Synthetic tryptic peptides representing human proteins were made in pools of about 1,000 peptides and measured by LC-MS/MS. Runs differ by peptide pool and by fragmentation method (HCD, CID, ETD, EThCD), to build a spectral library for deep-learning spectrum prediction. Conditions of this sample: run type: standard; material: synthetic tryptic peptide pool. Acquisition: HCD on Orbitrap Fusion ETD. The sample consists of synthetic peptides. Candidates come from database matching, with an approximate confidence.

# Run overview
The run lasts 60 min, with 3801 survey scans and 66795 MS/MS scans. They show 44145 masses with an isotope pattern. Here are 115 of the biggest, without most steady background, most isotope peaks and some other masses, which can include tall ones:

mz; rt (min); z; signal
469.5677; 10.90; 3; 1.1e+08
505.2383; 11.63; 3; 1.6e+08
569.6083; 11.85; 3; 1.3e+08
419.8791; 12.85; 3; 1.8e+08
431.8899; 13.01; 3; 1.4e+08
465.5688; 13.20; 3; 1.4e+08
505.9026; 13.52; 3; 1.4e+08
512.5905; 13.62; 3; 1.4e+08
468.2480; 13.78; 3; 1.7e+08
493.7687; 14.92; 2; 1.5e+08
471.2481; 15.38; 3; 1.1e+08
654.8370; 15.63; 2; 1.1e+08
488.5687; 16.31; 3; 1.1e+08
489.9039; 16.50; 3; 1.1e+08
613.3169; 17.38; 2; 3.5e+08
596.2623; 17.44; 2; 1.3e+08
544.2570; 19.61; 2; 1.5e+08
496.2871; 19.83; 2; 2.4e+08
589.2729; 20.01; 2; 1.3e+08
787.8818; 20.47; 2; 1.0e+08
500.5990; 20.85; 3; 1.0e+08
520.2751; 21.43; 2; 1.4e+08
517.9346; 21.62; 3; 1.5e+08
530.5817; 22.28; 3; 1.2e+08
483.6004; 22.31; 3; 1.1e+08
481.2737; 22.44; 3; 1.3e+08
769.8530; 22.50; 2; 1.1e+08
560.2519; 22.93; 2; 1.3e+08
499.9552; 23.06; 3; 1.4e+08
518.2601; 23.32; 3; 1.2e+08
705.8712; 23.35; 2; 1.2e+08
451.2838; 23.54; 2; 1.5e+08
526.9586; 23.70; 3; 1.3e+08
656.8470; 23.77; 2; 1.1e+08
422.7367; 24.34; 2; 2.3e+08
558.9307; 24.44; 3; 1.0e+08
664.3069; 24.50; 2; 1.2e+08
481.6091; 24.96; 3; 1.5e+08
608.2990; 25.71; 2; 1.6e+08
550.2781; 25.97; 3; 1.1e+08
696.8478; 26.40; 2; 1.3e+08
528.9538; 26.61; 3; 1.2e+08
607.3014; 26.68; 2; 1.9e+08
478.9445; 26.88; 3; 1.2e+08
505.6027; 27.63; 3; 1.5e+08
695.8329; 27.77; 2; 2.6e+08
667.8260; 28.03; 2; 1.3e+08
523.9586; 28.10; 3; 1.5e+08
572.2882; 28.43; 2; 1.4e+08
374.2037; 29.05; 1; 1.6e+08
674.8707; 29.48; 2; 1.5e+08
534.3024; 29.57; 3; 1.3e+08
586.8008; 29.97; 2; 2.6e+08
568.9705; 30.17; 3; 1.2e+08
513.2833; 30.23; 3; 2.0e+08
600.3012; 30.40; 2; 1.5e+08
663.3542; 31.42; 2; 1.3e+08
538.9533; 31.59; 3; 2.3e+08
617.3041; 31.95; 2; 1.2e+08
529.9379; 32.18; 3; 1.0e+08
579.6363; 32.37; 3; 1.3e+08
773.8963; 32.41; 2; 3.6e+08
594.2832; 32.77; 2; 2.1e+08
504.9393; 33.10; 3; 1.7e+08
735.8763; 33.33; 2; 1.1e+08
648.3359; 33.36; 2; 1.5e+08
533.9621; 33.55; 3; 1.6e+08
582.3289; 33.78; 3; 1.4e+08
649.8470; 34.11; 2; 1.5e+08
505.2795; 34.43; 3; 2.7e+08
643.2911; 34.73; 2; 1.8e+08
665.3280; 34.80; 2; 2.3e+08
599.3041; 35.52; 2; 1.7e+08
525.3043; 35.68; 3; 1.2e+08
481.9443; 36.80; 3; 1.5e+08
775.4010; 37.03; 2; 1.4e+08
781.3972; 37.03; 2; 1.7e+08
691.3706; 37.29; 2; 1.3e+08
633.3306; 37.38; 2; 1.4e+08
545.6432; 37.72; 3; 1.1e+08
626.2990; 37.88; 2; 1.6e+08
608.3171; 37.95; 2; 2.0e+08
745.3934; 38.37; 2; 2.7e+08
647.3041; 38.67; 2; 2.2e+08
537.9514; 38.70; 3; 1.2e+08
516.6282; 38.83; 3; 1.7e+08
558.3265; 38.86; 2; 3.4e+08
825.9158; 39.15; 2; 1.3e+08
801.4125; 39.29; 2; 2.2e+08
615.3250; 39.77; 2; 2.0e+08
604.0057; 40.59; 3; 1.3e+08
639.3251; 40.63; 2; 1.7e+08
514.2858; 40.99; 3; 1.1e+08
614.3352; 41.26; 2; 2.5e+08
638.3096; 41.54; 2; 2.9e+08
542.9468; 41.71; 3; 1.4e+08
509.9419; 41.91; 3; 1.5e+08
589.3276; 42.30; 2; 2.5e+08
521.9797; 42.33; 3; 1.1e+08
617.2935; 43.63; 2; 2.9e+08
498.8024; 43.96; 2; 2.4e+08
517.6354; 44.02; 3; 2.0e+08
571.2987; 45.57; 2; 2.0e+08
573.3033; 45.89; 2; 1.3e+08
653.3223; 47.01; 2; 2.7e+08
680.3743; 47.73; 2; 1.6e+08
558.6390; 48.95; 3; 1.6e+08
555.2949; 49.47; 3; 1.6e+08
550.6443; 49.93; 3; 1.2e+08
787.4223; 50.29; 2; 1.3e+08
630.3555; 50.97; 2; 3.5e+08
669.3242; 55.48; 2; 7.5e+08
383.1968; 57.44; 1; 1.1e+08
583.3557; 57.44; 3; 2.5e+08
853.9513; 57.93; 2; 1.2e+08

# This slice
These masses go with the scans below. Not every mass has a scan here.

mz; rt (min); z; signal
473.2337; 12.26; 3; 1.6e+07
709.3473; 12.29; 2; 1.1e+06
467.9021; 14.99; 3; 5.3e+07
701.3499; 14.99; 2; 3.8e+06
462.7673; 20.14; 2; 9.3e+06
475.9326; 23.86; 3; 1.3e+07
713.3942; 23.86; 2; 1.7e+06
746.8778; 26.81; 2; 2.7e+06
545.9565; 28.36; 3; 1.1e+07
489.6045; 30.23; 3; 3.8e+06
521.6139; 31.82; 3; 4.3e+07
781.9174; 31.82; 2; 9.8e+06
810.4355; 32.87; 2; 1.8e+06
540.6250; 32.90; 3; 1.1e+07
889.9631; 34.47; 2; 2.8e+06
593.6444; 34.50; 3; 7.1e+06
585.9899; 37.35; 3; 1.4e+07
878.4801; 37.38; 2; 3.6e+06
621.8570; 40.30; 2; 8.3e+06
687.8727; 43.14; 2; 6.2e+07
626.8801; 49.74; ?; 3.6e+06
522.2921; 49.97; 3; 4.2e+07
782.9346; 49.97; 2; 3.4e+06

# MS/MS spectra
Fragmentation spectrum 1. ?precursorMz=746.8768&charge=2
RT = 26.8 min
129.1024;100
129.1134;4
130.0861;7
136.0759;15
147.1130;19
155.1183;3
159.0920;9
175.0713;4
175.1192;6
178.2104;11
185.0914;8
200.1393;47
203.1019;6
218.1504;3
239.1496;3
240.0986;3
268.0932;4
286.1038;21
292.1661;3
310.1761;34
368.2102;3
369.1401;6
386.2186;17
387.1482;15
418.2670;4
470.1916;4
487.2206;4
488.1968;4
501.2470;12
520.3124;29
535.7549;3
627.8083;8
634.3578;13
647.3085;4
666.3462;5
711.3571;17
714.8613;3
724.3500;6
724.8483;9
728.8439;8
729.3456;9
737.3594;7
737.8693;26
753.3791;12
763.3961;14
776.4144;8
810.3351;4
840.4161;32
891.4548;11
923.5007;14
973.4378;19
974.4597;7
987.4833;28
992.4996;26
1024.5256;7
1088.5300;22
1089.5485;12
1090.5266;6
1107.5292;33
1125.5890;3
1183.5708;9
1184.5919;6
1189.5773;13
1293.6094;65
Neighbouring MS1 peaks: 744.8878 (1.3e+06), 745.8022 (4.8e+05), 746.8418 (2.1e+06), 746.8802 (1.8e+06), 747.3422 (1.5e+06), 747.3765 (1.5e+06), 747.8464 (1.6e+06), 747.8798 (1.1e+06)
Call: AKWDTQENPIYK
Estimated probability: 99%
Close rivals: n/a
Identified fragments:
147.11: y1
310.18: y2
520.31: y4
634.36: y5
763.40: y6
891.45: y7
992.50: y8
1107.53: y9
1293.61: y10
647.31: y10^2+
711.36: y11^2+
200.14: b2
386.22: b3
501.25: b4
973.44: b8
487.22: b8^2+
535.75: b9^2+
1183.57: b10
129.10: y1-H2O
130.09: y1-NH3
292.17: y2-H2O
368.21: b3-H2O
737.87: p-H2O^2+
136.08: immonium Y
159.09: immonium W
1184.59: b10 isotope

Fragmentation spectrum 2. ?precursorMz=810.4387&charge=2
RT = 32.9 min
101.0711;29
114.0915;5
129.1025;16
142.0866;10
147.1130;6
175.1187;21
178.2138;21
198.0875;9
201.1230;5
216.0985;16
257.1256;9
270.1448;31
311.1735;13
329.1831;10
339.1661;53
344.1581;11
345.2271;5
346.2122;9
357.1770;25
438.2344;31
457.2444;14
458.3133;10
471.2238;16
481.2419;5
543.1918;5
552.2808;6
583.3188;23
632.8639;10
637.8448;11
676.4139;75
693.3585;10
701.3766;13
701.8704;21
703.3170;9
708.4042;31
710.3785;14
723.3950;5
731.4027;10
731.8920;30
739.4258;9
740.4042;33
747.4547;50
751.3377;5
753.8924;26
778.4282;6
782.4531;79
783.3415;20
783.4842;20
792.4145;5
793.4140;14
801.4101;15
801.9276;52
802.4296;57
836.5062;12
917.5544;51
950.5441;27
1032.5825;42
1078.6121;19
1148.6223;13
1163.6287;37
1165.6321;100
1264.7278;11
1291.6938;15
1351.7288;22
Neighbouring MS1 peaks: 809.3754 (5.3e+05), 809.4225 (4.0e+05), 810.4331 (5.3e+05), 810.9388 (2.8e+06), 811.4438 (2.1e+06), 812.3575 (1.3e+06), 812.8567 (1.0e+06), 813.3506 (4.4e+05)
Call: ISQQMDGLAPYRLK
Estimated probability: 90%
Close rivals: n/a
Identified fragments:
147.11: y1
676.41: y5
747.45: y6
917.55: y8
1032.58: y9
1163.63: y10
1291.69: y11
710.38: y12^2+
753.89: y13^2+
201.12: b2
329.18: b3
457.24: b4
703.32: b6
129.10: y1-H2O
637.84: y11-NH3^2+
701.38: y12-H2O^2+
701.87: y12-NH3^2+
311.17: b3-H2O
801.93: p-NH3^2+
344.16: internal-SQQ
357.18: internal-DGLA
101.07: immonium Q
802.43: p-NH3^2+ isotope

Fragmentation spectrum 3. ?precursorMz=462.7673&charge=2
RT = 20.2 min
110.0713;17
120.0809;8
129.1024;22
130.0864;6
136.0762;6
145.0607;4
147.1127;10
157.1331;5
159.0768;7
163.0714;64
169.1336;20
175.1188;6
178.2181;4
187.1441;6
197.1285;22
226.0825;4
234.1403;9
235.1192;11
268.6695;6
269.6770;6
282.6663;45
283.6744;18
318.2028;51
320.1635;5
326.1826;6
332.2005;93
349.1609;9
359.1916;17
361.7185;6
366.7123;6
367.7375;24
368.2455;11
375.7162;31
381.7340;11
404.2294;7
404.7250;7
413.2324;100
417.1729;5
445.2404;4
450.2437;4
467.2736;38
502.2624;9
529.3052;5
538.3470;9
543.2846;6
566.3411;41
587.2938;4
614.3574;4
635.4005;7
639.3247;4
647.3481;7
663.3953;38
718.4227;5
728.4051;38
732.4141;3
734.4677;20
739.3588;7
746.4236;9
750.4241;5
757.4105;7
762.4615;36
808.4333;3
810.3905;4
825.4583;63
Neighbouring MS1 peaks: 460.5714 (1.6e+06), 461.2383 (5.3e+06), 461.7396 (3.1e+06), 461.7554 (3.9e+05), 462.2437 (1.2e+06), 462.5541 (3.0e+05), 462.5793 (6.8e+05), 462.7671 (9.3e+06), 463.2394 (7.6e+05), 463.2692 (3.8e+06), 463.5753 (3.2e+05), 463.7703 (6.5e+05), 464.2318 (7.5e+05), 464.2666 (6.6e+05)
Call: VPNRVPVSG
Estimated probability: 99%
Close rivals: n/a
Identified fragments:
163.07: y2
359.19: y4
614.36: y6
728.41: y7
825.46: y8
413.23: y8^2+
197.13: b2
467.27: b4
234.14: b4^2+
566.34: b5
283.67: b5^2+
663.40: b6
332.20: b6^2+
762.46: b7
381.73: b7^2+
145.06: y2-H2O
808.43: y8-NH3
404.23: y8-H2O^2+
450.24: b4-NH3
169.13: a2
538.35: a5
635.40: a6
734.47: a7
404.73: y8-H2O^2+ isotope

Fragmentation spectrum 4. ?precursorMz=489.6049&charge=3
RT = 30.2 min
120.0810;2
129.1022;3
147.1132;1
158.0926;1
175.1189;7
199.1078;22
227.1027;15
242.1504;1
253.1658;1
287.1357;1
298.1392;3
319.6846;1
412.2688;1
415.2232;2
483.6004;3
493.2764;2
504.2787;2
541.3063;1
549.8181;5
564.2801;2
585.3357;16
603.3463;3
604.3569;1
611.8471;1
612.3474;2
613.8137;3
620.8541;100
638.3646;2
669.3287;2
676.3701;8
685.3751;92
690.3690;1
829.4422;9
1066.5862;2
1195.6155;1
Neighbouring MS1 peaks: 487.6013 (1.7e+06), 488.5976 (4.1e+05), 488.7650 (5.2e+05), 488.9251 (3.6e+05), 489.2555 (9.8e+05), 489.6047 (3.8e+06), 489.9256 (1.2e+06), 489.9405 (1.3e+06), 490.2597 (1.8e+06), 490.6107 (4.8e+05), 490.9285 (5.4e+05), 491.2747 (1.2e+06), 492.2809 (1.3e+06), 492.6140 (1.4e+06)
Call: PEAALRPEVSLER
Estimated probability: 99%
Close rivals: n/a
Identified fragments:
175.12: y1
504.28: y4
603.35: y5
829.44: y7
415.22: y7^2+
493.28: y8^2+
549.82: y9^2+
585.34: y10^2+
620.85: y11^2+
685.38: y12^2+
227.10: b2
298.14: b3
638.36: b6
319.68: b6^2+
158.09: y1-NH3
287.14: y2-NH3
541.31: y9-NH3^2+
611.85: y11-H2O^2+
676.37: y12-H2O^2+
199.11: a2
483.60: p-H2O^3+
412.27: internal-AALR
604.36: y5 isotope
612.35: y11-H2O^2+ isotope

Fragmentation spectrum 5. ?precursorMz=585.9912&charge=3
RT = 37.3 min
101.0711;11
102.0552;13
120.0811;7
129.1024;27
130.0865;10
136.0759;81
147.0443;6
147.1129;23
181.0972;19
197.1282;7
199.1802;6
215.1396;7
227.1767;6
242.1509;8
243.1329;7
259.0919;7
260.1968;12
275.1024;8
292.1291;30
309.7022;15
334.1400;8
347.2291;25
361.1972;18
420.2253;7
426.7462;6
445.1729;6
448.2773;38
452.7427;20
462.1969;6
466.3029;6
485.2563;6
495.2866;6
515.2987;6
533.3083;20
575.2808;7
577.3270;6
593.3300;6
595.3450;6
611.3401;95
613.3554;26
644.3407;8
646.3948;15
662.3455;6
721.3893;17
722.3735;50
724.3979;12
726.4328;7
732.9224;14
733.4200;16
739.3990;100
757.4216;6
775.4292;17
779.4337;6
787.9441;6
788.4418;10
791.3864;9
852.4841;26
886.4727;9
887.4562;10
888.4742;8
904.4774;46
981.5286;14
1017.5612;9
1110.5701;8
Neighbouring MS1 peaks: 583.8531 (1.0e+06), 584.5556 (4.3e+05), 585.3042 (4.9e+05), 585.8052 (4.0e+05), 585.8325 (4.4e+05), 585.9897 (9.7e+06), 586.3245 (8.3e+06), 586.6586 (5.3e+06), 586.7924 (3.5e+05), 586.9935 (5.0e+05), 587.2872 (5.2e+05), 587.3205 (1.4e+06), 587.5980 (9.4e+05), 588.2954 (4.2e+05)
Call: YQKLIEEIQYTSIK
Estimated probability: 99%
Close rivals: n/a
Identified fragments:
147.11: y1
260.20: y2
347.23: y3
448.28: y4
611.34: y5
739.40: y6
852.48: y7
426.75: y7^2+
981.53: y8
1110.57: y9
732.92: y12^2+
292.13: b2
420.23: b3
533.31: b4
646.39: b5
775.43: b6
904.48: b7
452.74: b7^2+
1017.56: b8
129.10: y1-H2O
130.09: y1-NH3
593.33: y5-H2O
721.39: y6-H2O
722.37: y6-NH3
361.20: y6-H2O^2+
787.94: y13-H2O^2+
788.44: y13-NH3^2+
275.10: b2-NH3
515.30: b4-H2O
757.42: b6-H2O
886.47: b7-H2O
887.46: b7-NH3
199.18: internal-LI-CO
215.14: internal-IE-CO
227.18: internal-LI
242.15: internal-IQ
243.13: internal-IE
259.09: internal-EE
485.26: internal-LIEE
101.07: immonium Q
102.06: immonium E
136.08: immonium Y
733.42: y12^2+ isotope
888.47: b7-NH3 isotope

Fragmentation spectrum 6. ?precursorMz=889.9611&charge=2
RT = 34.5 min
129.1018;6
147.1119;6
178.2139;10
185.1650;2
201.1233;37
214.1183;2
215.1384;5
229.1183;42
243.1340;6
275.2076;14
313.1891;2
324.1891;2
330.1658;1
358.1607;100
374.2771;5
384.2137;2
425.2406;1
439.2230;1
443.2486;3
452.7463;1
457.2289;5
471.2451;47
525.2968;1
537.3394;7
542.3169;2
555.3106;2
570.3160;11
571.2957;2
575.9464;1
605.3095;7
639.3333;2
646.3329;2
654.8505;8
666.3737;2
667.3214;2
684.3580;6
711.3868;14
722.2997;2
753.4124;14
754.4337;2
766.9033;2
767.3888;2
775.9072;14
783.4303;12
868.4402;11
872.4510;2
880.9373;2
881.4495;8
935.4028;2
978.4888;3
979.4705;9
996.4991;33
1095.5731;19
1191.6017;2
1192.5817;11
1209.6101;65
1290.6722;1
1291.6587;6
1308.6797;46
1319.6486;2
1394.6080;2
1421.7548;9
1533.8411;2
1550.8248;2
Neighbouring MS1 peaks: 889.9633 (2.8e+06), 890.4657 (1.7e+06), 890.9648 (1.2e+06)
Call: DIEIVNVQDSEYVKK
Estimated probability: 99%
Close rivals: n/a
Identified fragments:
147.11: y1
275.21: y2
374.28: y3
537.34: y4
666.37: y5
753.41: y6
868.44: y7
996.50: y8
1095.57: y9
1209.61: y10
605.31: y10^2+
1308.68: y11
654.85: y11^2+
1421.75: y12
711.39: y12^2+
775.91: y13^2+
229.12: b2
358.16: b3
471.25: b4
570.32: b5
684.36: b6
783.43: b7
129.10: y1-H2O
978.49: y8-H2O
979.47: y8-NH3
1191.60: y10-H2O
1192.58: y10-NH3
1290.67: y11-H2O
1291.66: y11-NH3
646.33: y11-NH3^2+
766.90: y13-H2O^2+
767.39: y13-NH3^2+
667.32: b6-NH3
201.12: a2
330.17: a3
443.25: a4
542.32: a5
881.45: p-NH3^2+
214.12: internal-VN
215.14: internal-IE-CO
243.13: internal-IE
313.19: internal-VNV

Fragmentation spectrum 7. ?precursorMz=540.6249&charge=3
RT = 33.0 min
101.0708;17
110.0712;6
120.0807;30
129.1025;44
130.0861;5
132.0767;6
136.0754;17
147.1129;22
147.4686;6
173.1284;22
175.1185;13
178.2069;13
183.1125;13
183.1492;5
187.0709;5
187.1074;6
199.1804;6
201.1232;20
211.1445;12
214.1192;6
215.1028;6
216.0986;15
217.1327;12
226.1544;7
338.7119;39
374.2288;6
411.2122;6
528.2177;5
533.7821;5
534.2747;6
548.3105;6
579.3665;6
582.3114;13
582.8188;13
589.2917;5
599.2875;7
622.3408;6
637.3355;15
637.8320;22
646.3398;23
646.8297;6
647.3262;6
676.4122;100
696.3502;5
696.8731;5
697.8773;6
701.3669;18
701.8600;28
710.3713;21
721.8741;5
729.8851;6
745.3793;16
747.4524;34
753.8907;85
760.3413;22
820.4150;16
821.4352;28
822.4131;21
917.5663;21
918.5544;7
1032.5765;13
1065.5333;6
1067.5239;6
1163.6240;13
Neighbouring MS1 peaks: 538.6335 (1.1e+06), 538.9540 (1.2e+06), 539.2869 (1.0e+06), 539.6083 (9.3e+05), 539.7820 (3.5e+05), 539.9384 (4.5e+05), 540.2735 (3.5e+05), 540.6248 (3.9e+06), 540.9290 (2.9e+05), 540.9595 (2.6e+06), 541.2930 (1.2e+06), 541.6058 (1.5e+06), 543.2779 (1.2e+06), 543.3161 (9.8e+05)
The same neutral mass as scan 2, in a different charge state and at about the same time. Shared peaks include scan 2's y1, y5, y6, y8, y9, y10, y12^2+ and y13^2+.
Call: ISQQMDGLAPYRLK
Estimated probability: 99%
Close rivals: n/a
Identified fragments:
147.11: y1
579.37: y4
676.41: y5
338.71: y5^2+
747.45: y6
374.23: y6^2+
917.57: y8
1032.58: y9
1163.62: y10
582.31: y10^2+
646.34: y11^2+
710.37: y12^2+
753.89: y13^2+
201.12: b2
760.34: b7
129.10: y1-H2O
130.09: y1-NH3
637.34: y11-H2O^2+
637.83: y11-NH3^2+
701.37: y12-H2O^2+
701.86: y12-NH3^2+
745.38: y13-NH3^2+
183.11: b2-H2O
173.13: a2
216.10: internal-SQ
101.07: immonium Q
136.08: immonium Y
582.82: y10^2+ isotope
918.55: y8 isotope

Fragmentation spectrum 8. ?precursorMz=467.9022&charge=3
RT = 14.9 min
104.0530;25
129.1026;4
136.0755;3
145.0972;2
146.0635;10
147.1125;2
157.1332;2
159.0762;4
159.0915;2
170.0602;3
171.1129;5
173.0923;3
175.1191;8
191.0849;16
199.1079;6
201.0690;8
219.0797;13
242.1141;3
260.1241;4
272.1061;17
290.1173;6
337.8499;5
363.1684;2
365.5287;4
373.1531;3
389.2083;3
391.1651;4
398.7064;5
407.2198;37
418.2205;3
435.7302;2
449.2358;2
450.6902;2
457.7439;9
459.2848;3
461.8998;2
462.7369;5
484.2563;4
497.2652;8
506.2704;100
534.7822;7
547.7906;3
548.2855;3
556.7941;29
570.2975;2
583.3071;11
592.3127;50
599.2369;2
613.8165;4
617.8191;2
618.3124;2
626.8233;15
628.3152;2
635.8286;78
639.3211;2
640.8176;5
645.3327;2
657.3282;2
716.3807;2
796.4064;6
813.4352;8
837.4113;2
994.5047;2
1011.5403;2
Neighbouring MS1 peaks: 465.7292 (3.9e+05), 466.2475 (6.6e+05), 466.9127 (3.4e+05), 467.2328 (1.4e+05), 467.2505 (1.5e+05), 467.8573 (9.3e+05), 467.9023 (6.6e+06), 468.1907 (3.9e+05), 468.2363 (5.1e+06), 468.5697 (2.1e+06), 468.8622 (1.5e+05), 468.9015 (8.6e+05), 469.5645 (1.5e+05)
Call: MSATPTPAGEGARR
Estimated probability: 99%
Close rivals: n/a
Identified fragments:
175.12: y1
716.38: y7
813.44: y8
407.22: y8^2+
457.74: y9^2+
1011.54: y10
506.27: y10^2+
556.79: y11^2+
592.31: y12^2+
635.83: y13^2+
219.08: b2
290.12: b3
391.17: b4
628.32: y6-NH3
796.41: y8-NH3
398.71: y8-NH3^2+
449.24: y9-NH3^2+
994.50: y10-NH3
497.27: y10-H2O^2+
547.79: y11-H2O^2+
548.29: y11-NH3^2+
583.31: y12-H2O^2+
626.82: y13-H2O^2+
201.07: b2-H2O
272.11: b3-H2O
373.15: b4-H2O
191.08: a2
363.17: a4
461.90: p-H2O^3+
145.10: internal-AT-CO
159.08: internal-SA
171.11: internal-TP-CO
173.09: internal-AT
199.11: internal-TP
242.11: internal-SAT-H2O
260.12: internal-SAT
104.05: immonium M

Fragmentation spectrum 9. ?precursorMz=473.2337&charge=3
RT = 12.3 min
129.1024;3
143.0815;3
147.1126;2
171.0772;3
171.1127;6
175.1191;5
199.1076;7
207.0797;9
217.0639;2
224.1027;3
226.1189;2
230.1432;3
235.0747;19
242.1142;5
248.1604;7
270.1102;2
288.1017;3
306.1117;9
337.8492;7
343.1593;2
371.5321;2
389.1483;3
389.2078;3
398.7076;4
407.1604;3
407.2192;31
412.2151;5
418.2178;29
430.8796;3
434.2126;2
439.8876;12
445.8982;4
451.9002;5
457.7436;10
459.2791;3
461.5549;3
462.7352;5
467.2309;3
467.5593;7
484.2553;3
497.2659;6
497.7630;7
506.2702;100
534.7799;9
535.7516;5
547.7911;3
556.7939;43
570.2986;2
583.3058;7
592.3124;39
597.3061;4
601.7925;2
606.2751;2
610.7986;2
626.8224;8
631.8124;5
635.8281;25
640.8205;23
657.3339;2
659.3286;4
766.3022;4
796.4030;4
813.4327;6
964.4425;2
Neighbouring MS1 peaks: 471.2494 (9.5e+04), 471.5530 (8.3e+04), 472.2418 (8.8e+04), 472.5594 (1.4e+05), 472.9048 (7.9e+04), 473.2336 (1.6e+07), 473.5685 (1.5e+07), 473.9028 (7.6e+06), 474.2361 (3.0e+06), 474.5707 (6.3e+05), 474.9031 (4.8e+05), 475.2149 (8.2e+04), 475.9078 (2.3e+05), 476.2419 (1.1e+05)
Compared with scan 8, the neutral mass is about 15.99 Da heavier. The peaks in common include that scan's y1, y8, y8^2+, y9^2+, y10^2+, y11^2+, y12^2+ and y13^2+. Shifted by that mass: that scan's b2 to 235.07, b3 to 306.11, b4 to 407.16.
Call: M[Oxidation]SATPTPAGEGARR
Estimated probability: 99%
Close rivals: n/a
Identified fragments:
175.12: y1
459.28: y4
230.14: y4^2+
813.43: y8
407.22: y8^2+
457.74: y9^2+
506.27: y10^2+
556.79: y11^2+
371.53: y11^3+
592.31: y12^2+
635.83: y13^2+
235.07: b2
306.11: b3
407.16: b4
796.40: y8-NH3
398.71: y8-NH3^2+
497.27: y10-H2O^2+
547.79: y11-H2O^2+
583.31: y12-H2O^2+
626.82: y13-H2O^2+
171.08: b2-CH4SO
217.06: b2-H2O
242.11: b3-CH4SO
288.10: b3-H2O
343.16: b4-CH4SO
389.15: b4-H2O
207.08: a2
451.90: p-CH4SO^3+
467.23: p-H2O^3+
467.56: p-NH3^3+
171.11: internal-TP-CO
199.11: internal-TP
226.12: internal-PAG
497.76: y10-H2O^2+ isotope

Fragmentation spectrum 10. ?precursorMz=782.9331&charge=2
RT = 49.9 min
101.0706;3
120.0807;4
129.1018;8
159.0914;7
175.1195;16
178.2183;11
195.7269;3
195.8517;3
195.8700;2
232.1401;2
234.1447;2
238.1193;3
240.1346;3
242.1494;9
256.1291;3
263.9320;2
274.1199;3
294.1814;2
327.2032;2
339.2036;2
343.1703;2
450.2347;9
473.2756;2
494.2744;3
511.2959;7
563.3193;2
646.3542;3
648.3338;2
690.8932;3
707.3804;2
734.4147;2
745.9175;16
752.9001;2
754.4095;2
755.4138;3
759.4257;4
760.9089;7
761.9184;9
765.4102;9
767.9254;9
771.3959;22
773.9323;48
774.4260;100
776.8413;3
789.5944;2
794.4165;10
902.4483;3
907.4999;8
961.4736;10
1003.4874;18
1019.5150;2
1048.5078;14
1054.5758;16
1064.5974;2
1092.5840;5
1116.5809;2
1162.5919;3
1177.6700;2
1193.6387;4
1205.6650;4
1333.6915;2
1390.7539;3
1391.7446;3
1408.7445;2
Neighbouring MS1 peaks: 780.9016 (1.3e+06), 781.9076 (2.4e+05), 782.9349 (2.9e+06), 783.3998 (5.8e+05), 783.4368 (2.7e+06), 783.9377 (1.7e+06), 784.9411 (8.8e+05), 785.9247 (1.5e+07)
Call: PSAVRFLSSFLQGR
Estimated probability: 99%
Close rivals: n/a
Identified fragments:
175.12: y1
232.14: y2
473.28: y4
707.38: y6
794.42: y7
907.50: y8
1054.58: y9
690.89: y12^2+
734.41: y13^2+
256.13: b3
511.30: b5
1092.58: b10
1205.67: b11
1390.75: b13
343.17: y3-NH3
1193.64: y10-NH3
646.35: y11-H2O^2+
238.12: b3-H2O
494.27: b5-NH3
1064.60: a10
1177.67: a11
773.93: p-H2O^2+
774.43: p-NH3^2+
242.15: internal-LQ
101.07: immonium Q
120.08: immonium F
1391.74: b13 isotope

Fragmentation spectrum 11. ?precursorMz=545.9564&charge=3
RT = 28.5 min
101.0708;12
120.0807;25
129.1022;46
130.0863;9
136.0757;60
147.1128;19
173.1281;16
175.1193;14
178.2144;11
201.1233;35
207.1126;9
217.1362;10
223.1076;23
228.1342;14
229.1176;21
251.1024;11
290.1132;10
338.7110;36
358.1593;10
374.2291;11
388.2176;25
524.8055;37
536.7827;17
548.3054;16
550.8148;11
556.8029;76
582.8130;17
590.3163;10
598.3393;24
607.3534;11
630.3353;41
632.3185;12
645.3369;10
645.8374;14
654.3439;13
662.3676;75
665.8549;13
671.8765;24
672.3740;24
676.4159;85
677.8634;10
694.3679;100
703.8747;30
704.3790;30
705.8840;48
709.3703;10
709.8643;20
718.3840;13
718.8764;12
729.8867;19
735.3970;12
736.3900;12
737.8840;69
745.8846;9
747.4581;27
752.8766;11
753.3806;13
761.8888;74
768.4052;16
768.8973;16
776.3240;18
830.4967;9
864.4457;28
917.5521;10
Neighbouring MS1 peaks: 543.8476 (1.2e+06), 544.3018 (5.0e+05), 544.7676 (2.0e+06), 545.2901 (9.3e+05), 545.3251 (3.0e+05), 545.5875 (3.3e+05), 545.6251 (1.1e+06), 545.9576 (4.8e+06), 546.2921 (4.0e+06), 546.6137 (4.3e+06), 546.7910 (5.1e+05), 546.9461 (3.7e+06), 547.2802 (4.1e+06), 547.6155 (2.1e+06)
Compared with scan 2, the neutral mass is about 15.98 Da heavier. The peaks in common include that scan's b2, y1, y5, y6 and y8. Shifted by that mass, divided by the ion's charge: scan 2's y13^2+ to 761.89.
Call: ISQQM[Oxidation]DGLAPYRLK
Estimated probability: 99%
Close rivals: n/a
Identified fragments:
147.11: y1
676.42: y5
338.71: y5^2+
747.46: y6
374.23: y6^2+
917.55: y8
590.32: y10^2+
654.34: y11^2+
761.89: y13^2+
201.12: b2
776.32: b7
129.10: y1-H2O
130.09: y1-NH3
645.34: y11-H2O^2+
645.84: y11-NH3^2+
709.37: y12-H2O^2+
709.86: y12-NH3^2+
729.89: y13-CH4SO^2+
752.88: y13-H2O^2+
753.38: y13-NH3^2+
173.13: a2
101.07: immonium Q
136.08: immonium Y

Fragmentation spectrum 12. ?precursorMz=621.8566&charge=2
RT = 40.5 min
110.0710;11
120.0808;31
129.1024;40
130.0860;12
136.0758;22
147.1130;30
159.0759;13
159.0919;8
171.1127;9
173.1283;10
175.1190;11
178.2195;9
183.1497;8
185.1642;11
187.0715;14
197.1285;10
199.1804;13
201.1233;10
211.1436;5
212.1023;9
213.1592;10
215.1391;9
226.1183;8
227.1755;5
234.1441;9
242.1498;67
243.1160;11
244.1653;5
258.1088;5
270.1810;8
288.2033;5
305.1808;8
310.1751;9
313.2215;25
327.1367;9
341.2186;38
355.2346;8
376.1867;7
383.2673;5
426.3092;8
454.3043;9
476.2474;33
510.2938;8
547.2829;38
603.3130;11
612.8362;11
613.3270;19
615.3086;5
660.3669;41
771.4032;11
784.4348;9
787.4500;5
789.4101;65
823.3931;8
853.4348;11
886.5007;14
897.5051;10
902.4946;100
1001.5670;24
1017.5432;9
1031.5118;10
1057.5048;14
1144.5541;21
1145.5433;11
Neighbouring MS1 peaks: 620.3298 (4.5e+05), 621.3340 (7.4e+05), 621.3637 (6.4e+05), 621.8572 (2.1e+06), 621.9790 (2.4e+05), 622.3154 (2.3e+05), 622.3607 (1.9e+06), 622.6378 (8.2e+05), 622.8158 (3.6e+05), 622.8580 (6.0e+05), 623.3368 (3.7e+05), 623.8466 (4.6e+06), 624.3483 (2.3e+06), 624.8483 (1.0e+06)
Call: LQVLELAGNASK
Estimated probability: 99%
Close rivals: n/a
Identified fragments:
147.11: y1
234.14: y2
305.18: y3
476.25: y5
547.28: y6
660.37: y7
789.41: y8
902.49: y9
1001.57: y10
242.15: b2
341.22: b3
454.30: b4
129.10: y1-H2O
130.09: y1-NH3
771.40: y8-H2O
313.22: a3
426.31: a4
159.08: internal-AS
185.16: internal-VL-CO
213.16: internal-VL

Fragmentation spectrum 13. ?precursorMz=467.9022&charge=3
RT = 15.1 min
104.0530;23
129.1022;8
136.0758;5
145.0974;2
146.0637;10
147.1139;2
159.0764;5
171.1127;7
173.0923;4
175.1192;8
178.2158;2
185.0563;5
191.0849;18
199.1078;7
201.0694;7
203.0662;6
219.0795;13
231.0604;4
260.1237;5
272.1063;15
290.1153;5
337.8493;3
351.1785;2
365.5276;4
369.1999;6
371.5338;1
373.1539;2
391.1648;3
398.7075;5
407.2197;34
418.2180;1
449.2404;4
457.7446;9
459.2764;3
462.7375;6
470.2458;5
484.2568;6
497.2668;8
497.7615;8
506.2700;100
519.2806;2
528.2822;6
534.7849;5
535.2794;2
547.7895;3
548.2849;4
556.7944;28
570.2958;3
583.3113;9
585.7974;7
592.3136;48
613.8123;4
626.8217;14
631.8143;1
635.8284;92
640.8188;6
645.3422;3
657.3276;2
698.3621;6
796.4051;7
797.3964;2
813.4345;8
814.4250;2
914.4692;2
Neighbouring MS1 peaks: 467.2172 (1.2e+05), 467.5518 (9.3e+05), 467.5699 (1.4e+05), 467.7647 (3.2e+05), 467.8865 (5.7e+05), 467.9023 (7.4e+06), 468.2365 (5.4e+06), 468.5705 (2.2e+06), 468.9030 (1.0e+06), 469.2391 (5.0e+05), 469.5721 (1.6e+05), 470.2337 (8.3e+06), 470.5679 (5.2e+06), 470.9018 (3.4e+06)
The same precursor as scan 8 and at about the same time. Recurring here: that scan's y1, y8, y8^2+, y9^2+, y10^2+, y11^2+, y12^2+ and y13^2+.
Call: MSATPTPAGEGARR
Estimated probability: 99%
Close rivals: n/a
Identified fragments:
175.12: y1
459.28: y4
645.34: y6
813.43: y8
407.22: y8^2+
457.74: y9^2+
506.27: y10^2+
556.79: y11^2+
371.53: y11^3+
592.31: y12^2+
635.83: y13^2+
219.08: b2
290.12: b3
391.16: b4
698.36: y7-H2O
796.41: y8-NH3
398.71: y8-NH3^2+
497.27: y10-H2O^2+
497.76: y10-NH3^2+
547.79: y11-H2O^2+
548.28: y11-NH3^2+
583.31: y12-H2O^2+
626.82: y13-H2O^2+
201.07: b2-H2O
272.11: b3-H2O
373.15: b4-H2O
191.08: a2
145.10: internal-AT-CO
159.08: internal-SA
171.11: internal-TP-CO
173.09: internal-AT
199.11: internal-TP
260.12: internal-SAT
104.05: immonium M
797.40: y8-NH3 isotope
814.43: y8 isotope

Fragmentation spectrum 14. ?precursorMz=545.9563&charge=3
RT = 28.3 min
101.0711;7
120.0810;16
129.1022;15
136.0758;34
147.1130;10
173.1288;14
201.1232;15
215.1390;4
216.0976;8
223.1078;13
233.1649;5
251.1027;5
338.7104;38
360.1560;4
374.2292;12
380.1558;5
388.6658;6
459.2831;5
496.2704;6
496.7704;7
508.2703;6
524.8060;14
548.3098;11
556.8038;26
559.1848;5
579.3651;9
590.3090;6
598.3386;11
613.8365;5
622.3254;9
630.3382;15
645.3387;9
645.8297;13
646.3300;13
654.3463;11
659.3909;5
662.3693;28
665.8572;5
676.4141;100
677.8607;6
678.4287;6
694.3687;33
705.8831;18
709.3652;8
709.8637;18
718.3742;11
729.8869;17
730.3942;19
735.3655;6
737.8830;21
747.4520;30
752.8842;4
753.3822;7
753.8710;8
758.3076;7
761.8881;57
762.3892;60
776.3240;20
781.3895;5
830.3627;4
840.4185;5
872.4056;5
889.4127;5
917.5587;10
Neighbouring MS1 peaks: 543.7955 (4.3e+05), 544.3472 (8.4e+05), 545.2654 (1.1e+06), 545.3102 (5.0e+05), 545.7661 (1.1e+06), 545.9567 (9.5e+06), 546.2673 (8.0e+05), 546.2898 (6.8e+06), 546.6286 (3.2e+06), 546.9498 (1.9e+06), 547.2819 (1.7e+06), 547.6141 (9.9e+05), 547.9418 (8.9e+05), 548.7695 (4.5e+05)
Same precursor as scan 11 and at about the same time. The peaks in common include scan 11's y5, y5^2+, y6, y6^2+, y8, y10^2+, y11^2+ and y13^2+.
Call: ISQQM[Oxidation]DGLAPYRLK
Estimated probability: 99%
Close rivals: n/a
Identified fragments:
147.11: y1
579.37: y4
676.41: y5
338.71: y5^2+
747.45: y6
374.23: y6^2+
917.56: y8
459.28: y8^2+
590.31: y10^2+
654.35: y11^2+
718.37: y12^2+
761.89: y13^2+
201.12: b2
776.32: b7
889.41: b8
129.10: y1-H2O
659.39: y5-NH3
645.34: y11-H2O^2+
645.83: y11-NH3^2+
709.37: y12-H2O^2+
709.86: y12-NH3^2+
729.89: y13-CH4SO^2+
752.88: y13-H2O^2+
753.38: y13-NH3^2+
758.31: b7-H2O
173.13: a2
216.10: internal-SQ
101.07: immonium Q
136.08: immonium Y
646.33: y11-NH3^2+ isotope
730.39: y13-CH4SO^2+ isotope
753.87: y13-NH3^2+ isotope
762.39: y13^2+ isotope

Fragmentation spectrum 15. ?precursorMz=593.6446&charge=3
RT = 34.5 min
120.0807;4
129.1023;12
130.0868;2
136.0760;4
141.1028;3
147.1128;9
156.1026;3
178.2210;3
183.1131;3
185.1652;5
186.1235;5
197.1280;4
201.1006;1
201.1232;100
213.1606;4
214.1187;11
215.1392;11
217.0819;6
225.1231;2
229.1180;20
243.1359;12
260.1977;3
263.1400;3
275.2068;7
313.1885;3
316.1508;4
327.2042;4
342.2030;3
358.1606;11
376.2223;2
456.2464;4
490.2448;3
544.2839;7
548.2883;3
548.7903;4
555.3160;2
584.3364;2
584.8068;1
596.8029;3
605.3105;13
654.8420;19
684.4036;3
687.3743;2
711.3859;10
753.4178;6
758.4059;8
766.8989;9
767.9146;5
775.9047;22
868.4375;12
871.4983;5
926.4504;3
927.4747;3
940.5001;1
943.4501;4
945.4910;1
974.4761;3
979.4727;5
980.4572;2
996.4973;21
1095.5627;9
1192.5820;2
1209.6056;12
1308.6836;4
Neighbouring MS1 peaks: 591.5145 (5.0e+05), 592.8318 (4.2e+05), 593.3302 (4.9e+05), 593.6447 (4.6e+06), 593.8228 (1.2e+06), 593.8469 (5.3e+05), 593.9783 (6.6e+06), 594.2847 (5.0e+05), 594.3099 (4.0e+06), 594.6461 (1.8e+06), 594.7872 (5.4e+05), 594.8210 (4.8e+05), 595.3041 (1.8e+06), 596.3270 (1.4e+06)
Same neutral mass as scan 6, at another charge and at about the same time. Recurring here: scan 6's y8, y9, y10, y10^2+, y11, y11^2+, y12^2+ and y13^2+.
Call: DIEIVNVQDSEYVKK
Estimated probability: 99%
Close rivals: n/a
Identified fragments:
147.11: y1
275.21: y2
753.42: y6
868.44: y7
996.50: y8
1095.56: y9
548.29: y9^2+
1209.61: y10
605.31: y10^2+
1308.68: y11
654.84: y11^2+
711.39: y12^2+
775.90: y13^2+
229.12: b2
358.16: b3
129.10: y1-H2O
130.09: y1-NH3
979.47: y8-NH3
490.24: y8-NH3^2+
1192.58: y10-NH3
596.80: y10-NH3^2+
766.90: y13-H2O^2+
201.12: a2
185.17: internal-IV-CO
186.12: internal-VN-CO
213.16: internal-IV
214.12: internal-VN
215.14: internal-IE-CO
217.08: internal-SE
225.12: internal-IE-H2O
243.14: internal-IE
263.14: internal-YV
313.19: internal-VNV
327.20: internal-IVN
342.20: internal-EIV
456.25: internal-EIVN
136.08: immonium Y
548.79: y9^2+ isotope

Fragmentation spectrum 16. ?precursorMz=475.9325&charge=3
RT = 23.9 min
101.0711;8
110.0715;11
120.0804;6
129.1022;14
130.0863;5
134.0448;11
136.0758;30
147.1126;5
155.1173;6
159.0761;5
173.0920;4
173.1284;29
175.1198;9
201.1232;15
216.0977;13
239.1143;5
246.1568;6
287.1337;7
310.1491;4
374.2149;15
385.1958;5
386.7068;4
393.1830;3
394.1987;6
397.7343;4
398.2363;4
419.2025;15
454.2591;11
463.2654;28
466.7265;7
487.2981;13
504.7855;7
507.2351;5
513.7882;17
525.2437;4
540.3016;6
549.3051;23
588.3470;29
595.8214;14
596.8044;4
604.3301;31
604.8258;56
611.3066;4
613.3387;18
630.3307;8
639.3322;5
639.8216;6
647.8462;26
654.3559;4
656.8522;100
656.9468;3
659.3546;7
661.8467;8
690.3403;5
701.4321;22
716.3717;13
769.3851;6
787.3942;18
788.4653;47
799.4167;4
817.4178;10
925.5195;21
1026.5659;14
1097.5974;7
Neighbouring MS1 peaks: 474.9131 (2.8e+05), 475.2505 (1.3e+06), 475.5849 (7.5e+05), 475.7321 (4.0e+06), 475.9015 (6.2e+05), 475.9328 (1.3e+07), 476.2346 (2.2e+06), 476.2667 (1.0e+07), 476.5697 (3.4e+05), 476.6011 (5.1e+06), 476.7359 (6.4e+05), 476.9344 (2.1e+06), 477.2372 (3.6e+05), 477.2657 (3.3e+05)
Call: LSQATHSLTLQAR
Estimated probability: 99%
Close rivals: n/a
Identified fragments:
175.12: y1
246.16: y2
374.21: y3
487.30: y4
588.35: y5
701.43: y6
788.47: y7
925.52: y8
463.27: y8^2+
1026.57: y9
513.79: y9^2+
1097.60: y10
549.31: y10^2+
613.34: y11^2+
656.85: y12^2+
201.12: b2
454.26: y8-H2O^2+
504.79: y9-H2O^2+
540.30: y10-H2O^2+
604.33: y11-H2O^2+
604.83: y11-NH3^2+
647.85: y12-H2O^2+
173.13: a2
173.09: internal-AT
216.10: internal-SQ
239.11: internal-TH
287.13: internal-SQA
310.15: internal-ATH
101.07: immonium Q
110.07: immonium H

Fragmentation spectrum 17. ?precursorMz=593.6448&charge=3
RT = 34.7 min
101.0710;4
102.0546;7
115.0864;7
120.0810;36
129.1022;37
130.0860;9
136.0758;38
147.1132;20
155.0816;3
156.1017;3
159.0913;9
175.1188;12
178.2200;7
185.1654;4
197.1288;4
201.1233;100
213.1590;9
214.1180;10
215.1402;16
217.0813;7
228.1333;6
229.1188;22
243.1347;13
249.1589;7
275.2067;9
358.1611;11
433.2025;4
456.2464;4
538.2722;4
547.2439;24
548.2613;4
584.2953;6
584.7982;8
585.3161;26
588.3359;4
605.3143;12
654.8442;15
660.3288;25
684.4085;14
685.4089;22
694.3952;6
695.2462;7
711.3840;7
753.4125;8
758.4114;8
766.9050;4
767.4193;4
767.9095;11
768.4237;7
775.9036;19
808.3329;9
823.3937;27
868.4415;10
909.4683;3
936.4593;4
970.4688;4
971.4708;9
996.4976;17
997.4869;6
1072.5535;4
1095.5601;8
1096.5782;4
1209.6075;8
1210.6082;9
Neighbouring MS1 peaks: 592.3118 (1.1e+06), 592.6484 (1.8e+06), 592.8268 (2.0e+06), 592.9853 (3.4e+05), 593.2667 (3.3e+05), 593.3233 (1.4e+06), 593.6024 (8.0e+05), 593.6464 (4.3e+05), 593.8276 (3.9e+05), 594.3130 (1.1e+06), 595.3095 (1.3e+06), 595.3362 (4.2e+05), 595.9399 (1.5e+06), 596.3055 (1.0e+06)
The same precursor as scan 15 and at about the same time. The peaks in common include scan 15's y7, y8, y9, y10, y10^2+, y11^2+, y12^2+ and y13^2+.
Call: DIEIVNVQDSEYVKK
Estimated probability: 99%
Close rivals: n/a
Identified fragments:
147.11: y1
275.21: y2
753.41: y6
868.44: y7
996.50: y8
1095.56: y9
1209.61: y10
605.31: y10^2+
654.84: y11^2+
711.38: y12^2+
775.90: y13^2+
229.12: b2
358.16: b3
129.10: y1-H2O
130.09: y1-NH3
766.91: y13-H2O^2+
201.12: a2
185.17: internal-IV-CO
213.16: internal-IV
214.12: internal-VN
215.14: internal-IE-CO
217.08: internal-SE
228.13: internal-VQ
243.13: internal-IE
456.25: internal-EIVN
101.07: immonium Q
102.05: immonium E
136.08: immonium Y
767.42: y13-H2O^2+ isotope
997.49: y8 isotope
1096.58: y9 isotope
1210.61: y10 isotope

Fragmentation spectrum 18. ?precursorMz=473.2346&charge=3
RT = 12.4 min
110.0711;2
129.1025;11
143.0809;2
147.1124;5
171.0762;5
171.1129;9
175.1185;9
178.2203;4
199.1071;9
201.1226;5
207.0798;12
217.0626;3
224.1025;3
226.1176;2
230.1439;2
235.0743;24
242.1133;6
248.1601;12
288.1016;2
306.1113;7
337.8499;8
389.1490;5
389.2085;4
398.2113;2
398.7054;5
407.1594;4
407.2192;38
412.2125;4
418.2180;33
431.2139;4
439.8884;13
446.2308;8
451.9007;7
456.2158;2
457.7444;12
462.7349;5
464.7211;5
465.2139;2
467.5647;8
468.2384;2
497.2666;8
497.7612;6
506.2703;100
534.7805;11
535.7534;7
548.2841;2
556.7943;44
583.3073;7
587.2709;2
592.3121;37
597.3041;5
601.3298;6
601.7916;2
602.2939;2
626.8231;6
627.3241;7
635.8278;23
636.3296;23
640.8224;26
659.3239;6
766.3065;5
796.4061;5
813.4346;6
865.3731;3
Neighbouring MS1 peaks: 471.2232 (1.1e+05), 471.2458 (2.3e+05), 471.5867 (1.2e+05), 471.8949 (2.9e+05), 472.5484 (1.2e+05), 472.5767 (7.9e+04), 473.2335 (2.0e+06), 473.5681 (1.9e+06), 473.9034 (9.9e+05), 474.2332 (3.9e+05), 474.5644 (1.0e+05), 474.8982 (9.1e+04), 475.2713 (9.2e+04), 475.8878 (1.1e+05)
Same precursor as scan 9 and at about the same time. Shared peaks include scan 9's y4^2+, y8, y8^2+, y9^2+, y10^2+, y11^2+, y12^2+ and y13^2+.
Call: M[Oxidation]SATPTPAGEGARR
Estimated probability: 99%
Close rivals: n/a
Identified fragments:
175.12: y1
230.14: y4^2+
813.43: y8
407.22: y8^2+
457.74: y9^2+
506.27: y10^2+
556.79: y11^2+
592.31: y12^2+
635.83: y13^2+
235.07: b2
306.11: b3
407.16: b4
796.41: y8-NH3
398.21: y8-H2O^2+
398.71: y8-NH3^2+
497.27: y10-H2O^2+
497.76: y10-NH3^2+
548.28: y11-NH3^2+
583.31: y12-H2O^2+
626.82: y13-H2O^2+
171.08: b2-CH4SO
217.06: b2-H2O
242.11: b3-CH4SO
288.10: b3-H2O
389.15: b4-H2O
207.08: a2
451.90: p-CH4SO^3+
171.11: internal-TP-CO
199.11: internal-TP
226.12: internal-PAG
627.32: y13-H2O^2+ isotope
636.33: y13^2+ isotope

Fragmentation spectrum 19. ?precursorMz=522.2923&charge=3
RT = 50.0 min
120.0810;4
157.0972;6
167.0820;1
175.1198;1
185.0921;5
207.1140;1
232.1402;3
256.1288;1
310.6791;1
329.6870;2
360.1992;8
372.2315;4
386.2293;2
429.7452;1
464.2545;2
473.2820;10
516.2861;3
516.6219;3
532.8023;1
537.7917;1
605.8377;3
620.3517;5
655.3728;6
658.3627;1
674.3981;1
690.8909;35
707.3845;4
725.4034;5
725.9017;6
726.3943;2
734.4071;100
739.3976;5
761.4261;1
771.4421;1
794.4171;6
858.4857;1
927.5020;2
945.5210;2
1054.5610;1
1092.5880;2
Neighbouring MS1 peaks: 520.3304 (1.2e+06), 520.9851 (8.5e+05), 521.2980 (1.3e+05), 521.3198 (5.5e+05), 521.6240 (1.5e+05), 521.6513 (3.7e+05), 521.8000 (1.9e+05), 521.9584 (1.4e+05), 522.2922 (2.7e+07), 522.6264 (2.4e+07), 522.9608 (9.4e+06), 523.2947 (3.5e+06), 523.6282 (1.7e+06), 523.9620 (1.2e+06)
Same neutral mass as scan 10, at another charge and at about the same time. Recurring here: scan 10's y1, y2, y4, y6, y7, y9, y12^2+ and y13^2+.
Call: PSAVRFLSSFLQGR
Estimated probability: 99%
Close rivals: n/a
Identified fragments:
175.12: y1
232.14: y2
360.20: y3
473.28: y4
620.35: y5
310.68: y5^2+
707.38: y6
794.42: y7
1054.56: y9
605.84: y10^2+
655.37: y11^2+
690.89: y12^2+
734.41: y13^2+
185.09: b2
256.13: b3
658.36: b6
329.69: b6^2+
386.23: b7^2+
858.49: b8
429.75: b8^2+
945.52: b9
1092.59: b10
725.40: y13-H2O^2+
167.08: b2-H2O
927.50: b9-H2O
464.25: b9-H2O^2+
537.79: b10-H2O^2+
157.10: a2
516.29: p-H2O^3+
120.08: immonium F
516.62: p-H2O^3+ isotope
725.90: y13-H2O^2+ isotope
726.39: y13-H2O^2+ 2nd isotope

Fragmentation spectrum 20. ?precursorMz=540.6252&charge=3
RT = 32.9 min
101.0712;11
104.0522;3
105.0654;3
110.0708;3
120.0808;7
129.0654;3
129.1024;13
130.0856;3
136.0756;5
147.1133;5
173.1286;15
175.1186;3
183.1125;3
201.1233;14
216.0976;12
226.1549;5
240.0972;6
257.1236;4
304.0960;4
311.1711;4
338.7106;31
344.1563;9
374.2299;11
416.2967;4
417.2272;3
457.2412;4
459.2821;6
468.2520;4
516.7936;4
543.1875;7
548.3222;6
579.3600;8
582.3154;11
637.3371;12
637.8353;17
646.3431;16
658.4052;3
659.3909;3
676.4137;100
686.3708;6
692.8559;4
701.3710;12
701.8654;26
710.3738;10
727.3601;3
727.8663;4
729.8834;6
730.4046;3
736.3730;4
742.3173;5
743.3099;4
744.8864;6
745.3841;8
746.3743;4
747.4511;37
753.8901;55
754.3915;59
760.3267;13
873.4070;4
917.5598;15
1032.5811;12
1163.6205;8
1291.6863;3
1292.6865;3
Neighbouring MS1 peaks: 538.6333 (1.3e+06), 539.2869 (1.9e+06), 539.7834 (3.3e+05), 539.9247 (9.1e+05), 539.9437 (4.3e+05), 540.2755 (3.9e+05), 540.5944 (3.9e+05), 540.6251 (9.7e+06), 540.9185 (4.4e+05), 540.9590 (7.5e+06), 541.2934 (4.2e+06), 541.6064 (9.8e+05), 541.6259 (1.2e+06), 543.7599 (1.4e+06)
Same precursor as scan 7 and at about the same time. Shared peaks include that scan's y6^2+, y8, y9, y10, y10^2+, y11^2+, y12^2+ and y13^2+.
Call: ISQQMDGLAPYRLK
Estimated probability: 99%
Close rivals: n/a
Identified fragments:
147.11: y1
416.30: y3
579.36: y4
676.41: y5
338.71: y5^2+
747.45: y6
374.23: y6^2+
917.56: y8
459.28: y8^2+
1032.58: y9
516.79: y9^2+
1163.62: y10
582.32: y10^2+
1291.69: y11
646.34: y11^2+
710.37: y12^2+
753.89: y13^2+
201.12: b2
457.24: b4
760.33: b7
873.41: b8
129.10: y1-H2O
130.09: y1-NH3
659.39: y5-NH3
637.34: y11-H2O^2+
637.84: y11-NH3^2+
701.37: y12-H2O^2+
701.87: y12-NH3^2+
744.89: y13-H2O^2+
745.38: y13-NH3^2+
183.11: b2-H2O
311.17: b3-H2O
742.32: b7-H2O
743.31: b7-NH3
173.13: a2
216.10: internal-SQ
257.12: internal-QQ
304.10: internal-MDG
344.16: internal-SQQ
417.23: internal-PYR
101.07: immonium Q
104.05: immonium M
136.08: immonium Y
754.39: y13^2+ isotope
1292.69: y11 isotope

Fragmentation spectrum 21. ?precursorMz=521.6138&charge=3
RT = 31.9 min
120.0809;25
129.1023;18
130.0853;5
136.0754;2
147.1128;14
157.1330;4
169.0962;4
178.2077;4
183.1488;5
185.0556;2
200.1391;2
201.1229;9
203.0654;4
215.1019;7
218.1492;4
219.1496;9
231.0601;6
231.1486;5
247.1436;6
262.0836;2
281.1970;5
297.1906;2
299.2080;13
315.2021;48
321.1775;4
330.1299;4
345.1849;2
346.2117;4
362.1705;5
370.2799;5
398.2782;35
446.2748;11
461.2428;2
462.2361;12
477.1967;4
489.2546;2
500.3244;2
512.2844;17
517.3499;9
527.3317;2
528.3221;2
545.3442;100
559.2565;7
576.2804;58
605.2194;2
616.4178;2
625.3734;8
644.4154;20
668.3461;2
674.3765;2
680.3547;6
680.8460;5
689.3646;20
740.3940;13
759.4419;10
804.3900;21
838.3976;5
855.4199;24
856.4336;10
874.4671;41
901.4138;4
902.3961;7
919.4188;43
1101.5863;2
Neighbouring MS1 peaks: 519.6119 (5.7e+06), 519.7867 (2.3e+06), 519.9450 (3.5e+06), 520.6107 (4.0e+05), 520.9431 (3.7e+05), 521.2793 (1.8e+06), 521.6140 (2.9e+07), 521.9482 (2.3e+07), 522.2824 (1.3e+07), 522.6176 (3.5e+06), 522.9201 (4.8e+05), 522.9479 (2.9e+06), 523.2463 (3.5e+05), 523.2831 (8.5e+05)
Call: KAVVFVDDLNM[Oxidation]PAK
Estimated probability: 99%
Close rivals: n/a
Identified fragments:
147.11: y1
218.15: y2
315.20: y3
462.24: y4
576.28: y5
689.36: y6
345.18: y6^2+
804.39: y7
919.42: y8
200.14: b2
299.21: b3
398.28: b4
545.34: b5
644.42: b6
759.44: b7
874.47: b8
1101.59: b10
129.10: y1-H2O
130.09: y1-NH3
201.12: y2-NH3
297.19: y3-H2O
512.28: y5-CH4SO
559.26: y5-NH3
625.37: y6-CH4SO
740.39: y7-CH4SO
855.42: y8-CH4SO
901.41: y8-H2O
902.40: y8-NH3
281.20: b3-H2O
527.33: b5-H2O
528.32: b5-NH3
370.28: a4
517.35: a5
616.42: a6
169.10: internal-PA
203.07: internal-DD-CO
215.10: internal-VD
219.15: internal-VF-CO
231.06: internal-DD
247.14: internal-VF
262.08: internal-NM[Oxidation]
330.13: internal-VDD
346.21: internal-VVF
362.17: internal-FVD
461.24: internal-VFVD
477.20: internal-FVDD
120.08: immonium F
856.43: y8-CH4SO isotope

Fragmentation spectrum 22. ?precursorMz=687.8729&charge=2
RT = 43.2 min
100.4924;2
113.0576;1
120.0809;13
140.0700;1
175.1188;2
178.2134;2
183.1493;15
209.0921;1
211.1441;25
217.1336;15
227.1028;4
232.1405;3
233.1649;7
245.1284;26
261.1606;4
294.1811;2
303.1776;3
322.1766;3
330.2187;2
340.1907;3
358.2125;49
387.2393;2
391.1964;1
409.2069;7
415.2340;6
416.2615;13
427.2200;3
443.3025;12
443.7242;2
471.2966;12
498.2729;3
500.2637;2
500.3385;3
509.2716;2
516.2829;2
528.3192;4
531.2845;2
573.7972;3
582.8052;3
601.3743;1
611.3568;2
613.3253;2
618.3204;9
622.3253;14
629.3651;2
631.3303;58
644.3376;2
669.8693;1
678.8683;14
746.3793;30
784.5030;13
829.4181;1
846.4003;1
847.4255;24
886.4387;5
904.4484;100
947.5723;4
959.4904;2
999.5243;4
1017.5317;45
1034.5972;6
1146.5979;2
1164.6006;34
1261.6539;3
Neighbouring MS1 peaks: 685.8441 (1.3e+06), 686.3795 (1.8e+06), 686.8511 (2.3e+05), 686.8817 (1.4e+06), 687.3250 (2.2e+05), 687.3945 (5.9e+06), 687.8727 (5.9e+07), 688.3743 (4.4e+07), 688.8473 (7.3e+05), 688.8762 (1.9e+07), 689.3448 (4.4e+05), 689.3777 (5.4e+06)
Call: LPFLGTGASDLAGR
Estimated probability: 99%
Close rivals: n/a
Identified fragments:
175.12: y1
232.14: y2
303.18: y3
416.26: y4
531.28: y5
618.32: y6
746.38: y8
847.43: y9
904.45: y10
1017.53: y11
509.27: y11^2+
1164.60: y12
582.81: y12^2+
1261.65: y13
631.33: y13^2+
211.14: b2
358.21: b3
471.30: b4
528.32: b5
629.37: b6
959.49: b10
829.42: y9-H2O
886.44: y10-H2O
443.72: y10-H2O^2+
999.52: y11-H2O
500.26: y11-H2O^2+
1146.60: y12-H2O
573.80: y12-H2O^2+
622.33: y13-H2O^2+
611.36: b6-H2O
183.15: a2
330.22: a3
443.30: a4
601.37: a6
678.87: p-H2O^2+
217.13: internal-PF-CO
233.16: internal-FL-CO
245.13: internal-PF
261.16: internal-FL
415.23: internal-PFLG
516.28: internal-PFLGT
120.08: immonium F

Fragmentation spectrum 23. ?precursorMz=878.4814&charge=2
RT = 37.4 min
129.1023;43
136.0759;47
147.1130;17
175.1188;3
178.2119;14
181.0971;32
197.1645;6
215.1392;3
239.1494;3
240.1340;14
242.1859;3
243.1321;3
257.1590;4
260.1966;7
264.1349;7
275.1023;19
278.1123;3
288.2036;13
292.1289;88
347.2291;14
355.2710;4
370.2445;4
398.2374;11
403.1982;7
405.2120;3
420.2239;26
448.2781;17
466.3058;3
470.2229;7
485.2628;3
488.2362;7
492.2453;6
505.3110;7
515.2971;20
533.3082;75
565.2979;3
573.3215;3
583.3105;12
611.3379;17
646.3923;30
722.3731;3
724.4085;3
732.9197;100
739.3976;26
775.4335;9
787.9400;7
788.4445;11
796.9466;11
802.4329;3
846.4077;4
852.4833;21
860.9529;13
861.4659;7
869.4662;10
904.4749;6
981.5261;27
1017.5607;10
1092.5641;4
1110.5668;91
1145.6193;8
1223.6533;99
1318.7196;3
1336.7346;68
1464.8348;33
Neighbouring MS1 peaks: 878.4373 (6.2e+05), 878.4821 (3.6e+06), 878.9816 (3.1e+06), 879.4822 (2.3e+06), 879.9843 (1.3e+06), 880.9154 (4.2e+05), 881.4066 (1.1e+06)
The same neutral mass as scan 5, at another charge and at about the same time. The peaks in common include that scan's y3, y4, y5, y6, y7, y8, y9 and y12^2+.
Call: YQKLIEEIQYTSIK
Estimated probability: 99%
Close rivals: n/a
Identified fragments:
147.11: y1
260.20: y2
347.23: y3
448.28: y4
611.34: y5
739.40: y6
852.48: y7
981.53: y8
1110.57: y9
1223.65: y10
1336.73: y11
1464.83: y12
732.92: y12^2+
796.95: y13^2+
292.13: b2
420.22: b3
533.31: b4
646.39: b5
775.43: b6
904.47: b7
1017.56: b8
1145.62: b9
129.10: y1-H2O
242.19: y2-H2O
722.37: y6-NH3
1092.56: y9-H2O
1318.72: y11-H2O
724.41: y12-NH3^2+
787.94: y13-H2O^2+
275.10: b2-NH3
403.20: b3-NH3
515.30: b4-H2O
264.13: a2
505.31: a4
869.47: p-H2O^2+
215.14: internal-IE-CO
243.13: internal-IE
257.16: internal-QK
355.27: internal-KLI
370.24: internal-QKL
405.21: internal-IQY
485.26: internal-LIEE
136.08: immonium Y
788.44: y13-H2O^2+ isotope

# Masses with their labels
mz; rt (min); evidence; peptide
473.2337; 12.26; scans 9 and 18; M[Oxidation]SATPTPAGEGARR
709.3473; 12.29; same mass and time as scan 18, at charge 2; M[Oxidation]SATPTPAGEGARR
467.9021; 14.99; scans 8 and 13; MSATPTPAGEGARR
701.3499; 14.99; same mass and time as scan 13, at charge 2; MSATPTPAGEGARR
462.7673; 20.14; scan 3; VPNRVPVSG
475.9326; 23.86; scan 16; LSQATHSLTLQAR
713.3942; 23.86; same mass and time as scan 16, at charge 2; LSQATHSLTLQAR
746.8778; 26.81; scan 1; AKWDTQENPIYK
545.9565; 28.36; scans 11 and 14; ISQQM[Oxidation]DGLAPYRLK
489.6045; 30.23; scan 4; PEAALRPEVSLER
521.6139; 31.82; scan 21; KAVVFVDDLNM[Oxidation]PAK
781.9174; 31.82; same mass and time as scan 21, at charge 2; KAVVFVDDLNM[Oxidation]PAK
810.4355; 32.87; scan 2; ISQQMDGLAPYRLK
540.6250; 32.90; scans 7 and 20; ISQQMDGLAPYRLK
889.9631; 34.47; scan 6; DIEIVNVQDSEYVKK
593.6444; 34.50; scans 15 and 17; DIEIVNVQDSEYVKK
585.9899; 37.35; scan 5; YQKLIEEIQYTSIK
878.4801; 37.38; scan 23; YQKLIEEIQYTSIK
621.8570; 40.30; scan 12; LQVLELAGNASK
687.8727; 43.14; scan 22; LPFLGTGASDLAGR
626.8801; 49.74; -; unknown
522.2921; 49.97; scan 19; PSAVRFLSSFLQGR
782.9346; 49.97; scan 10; PSAVRFLSSFLQGR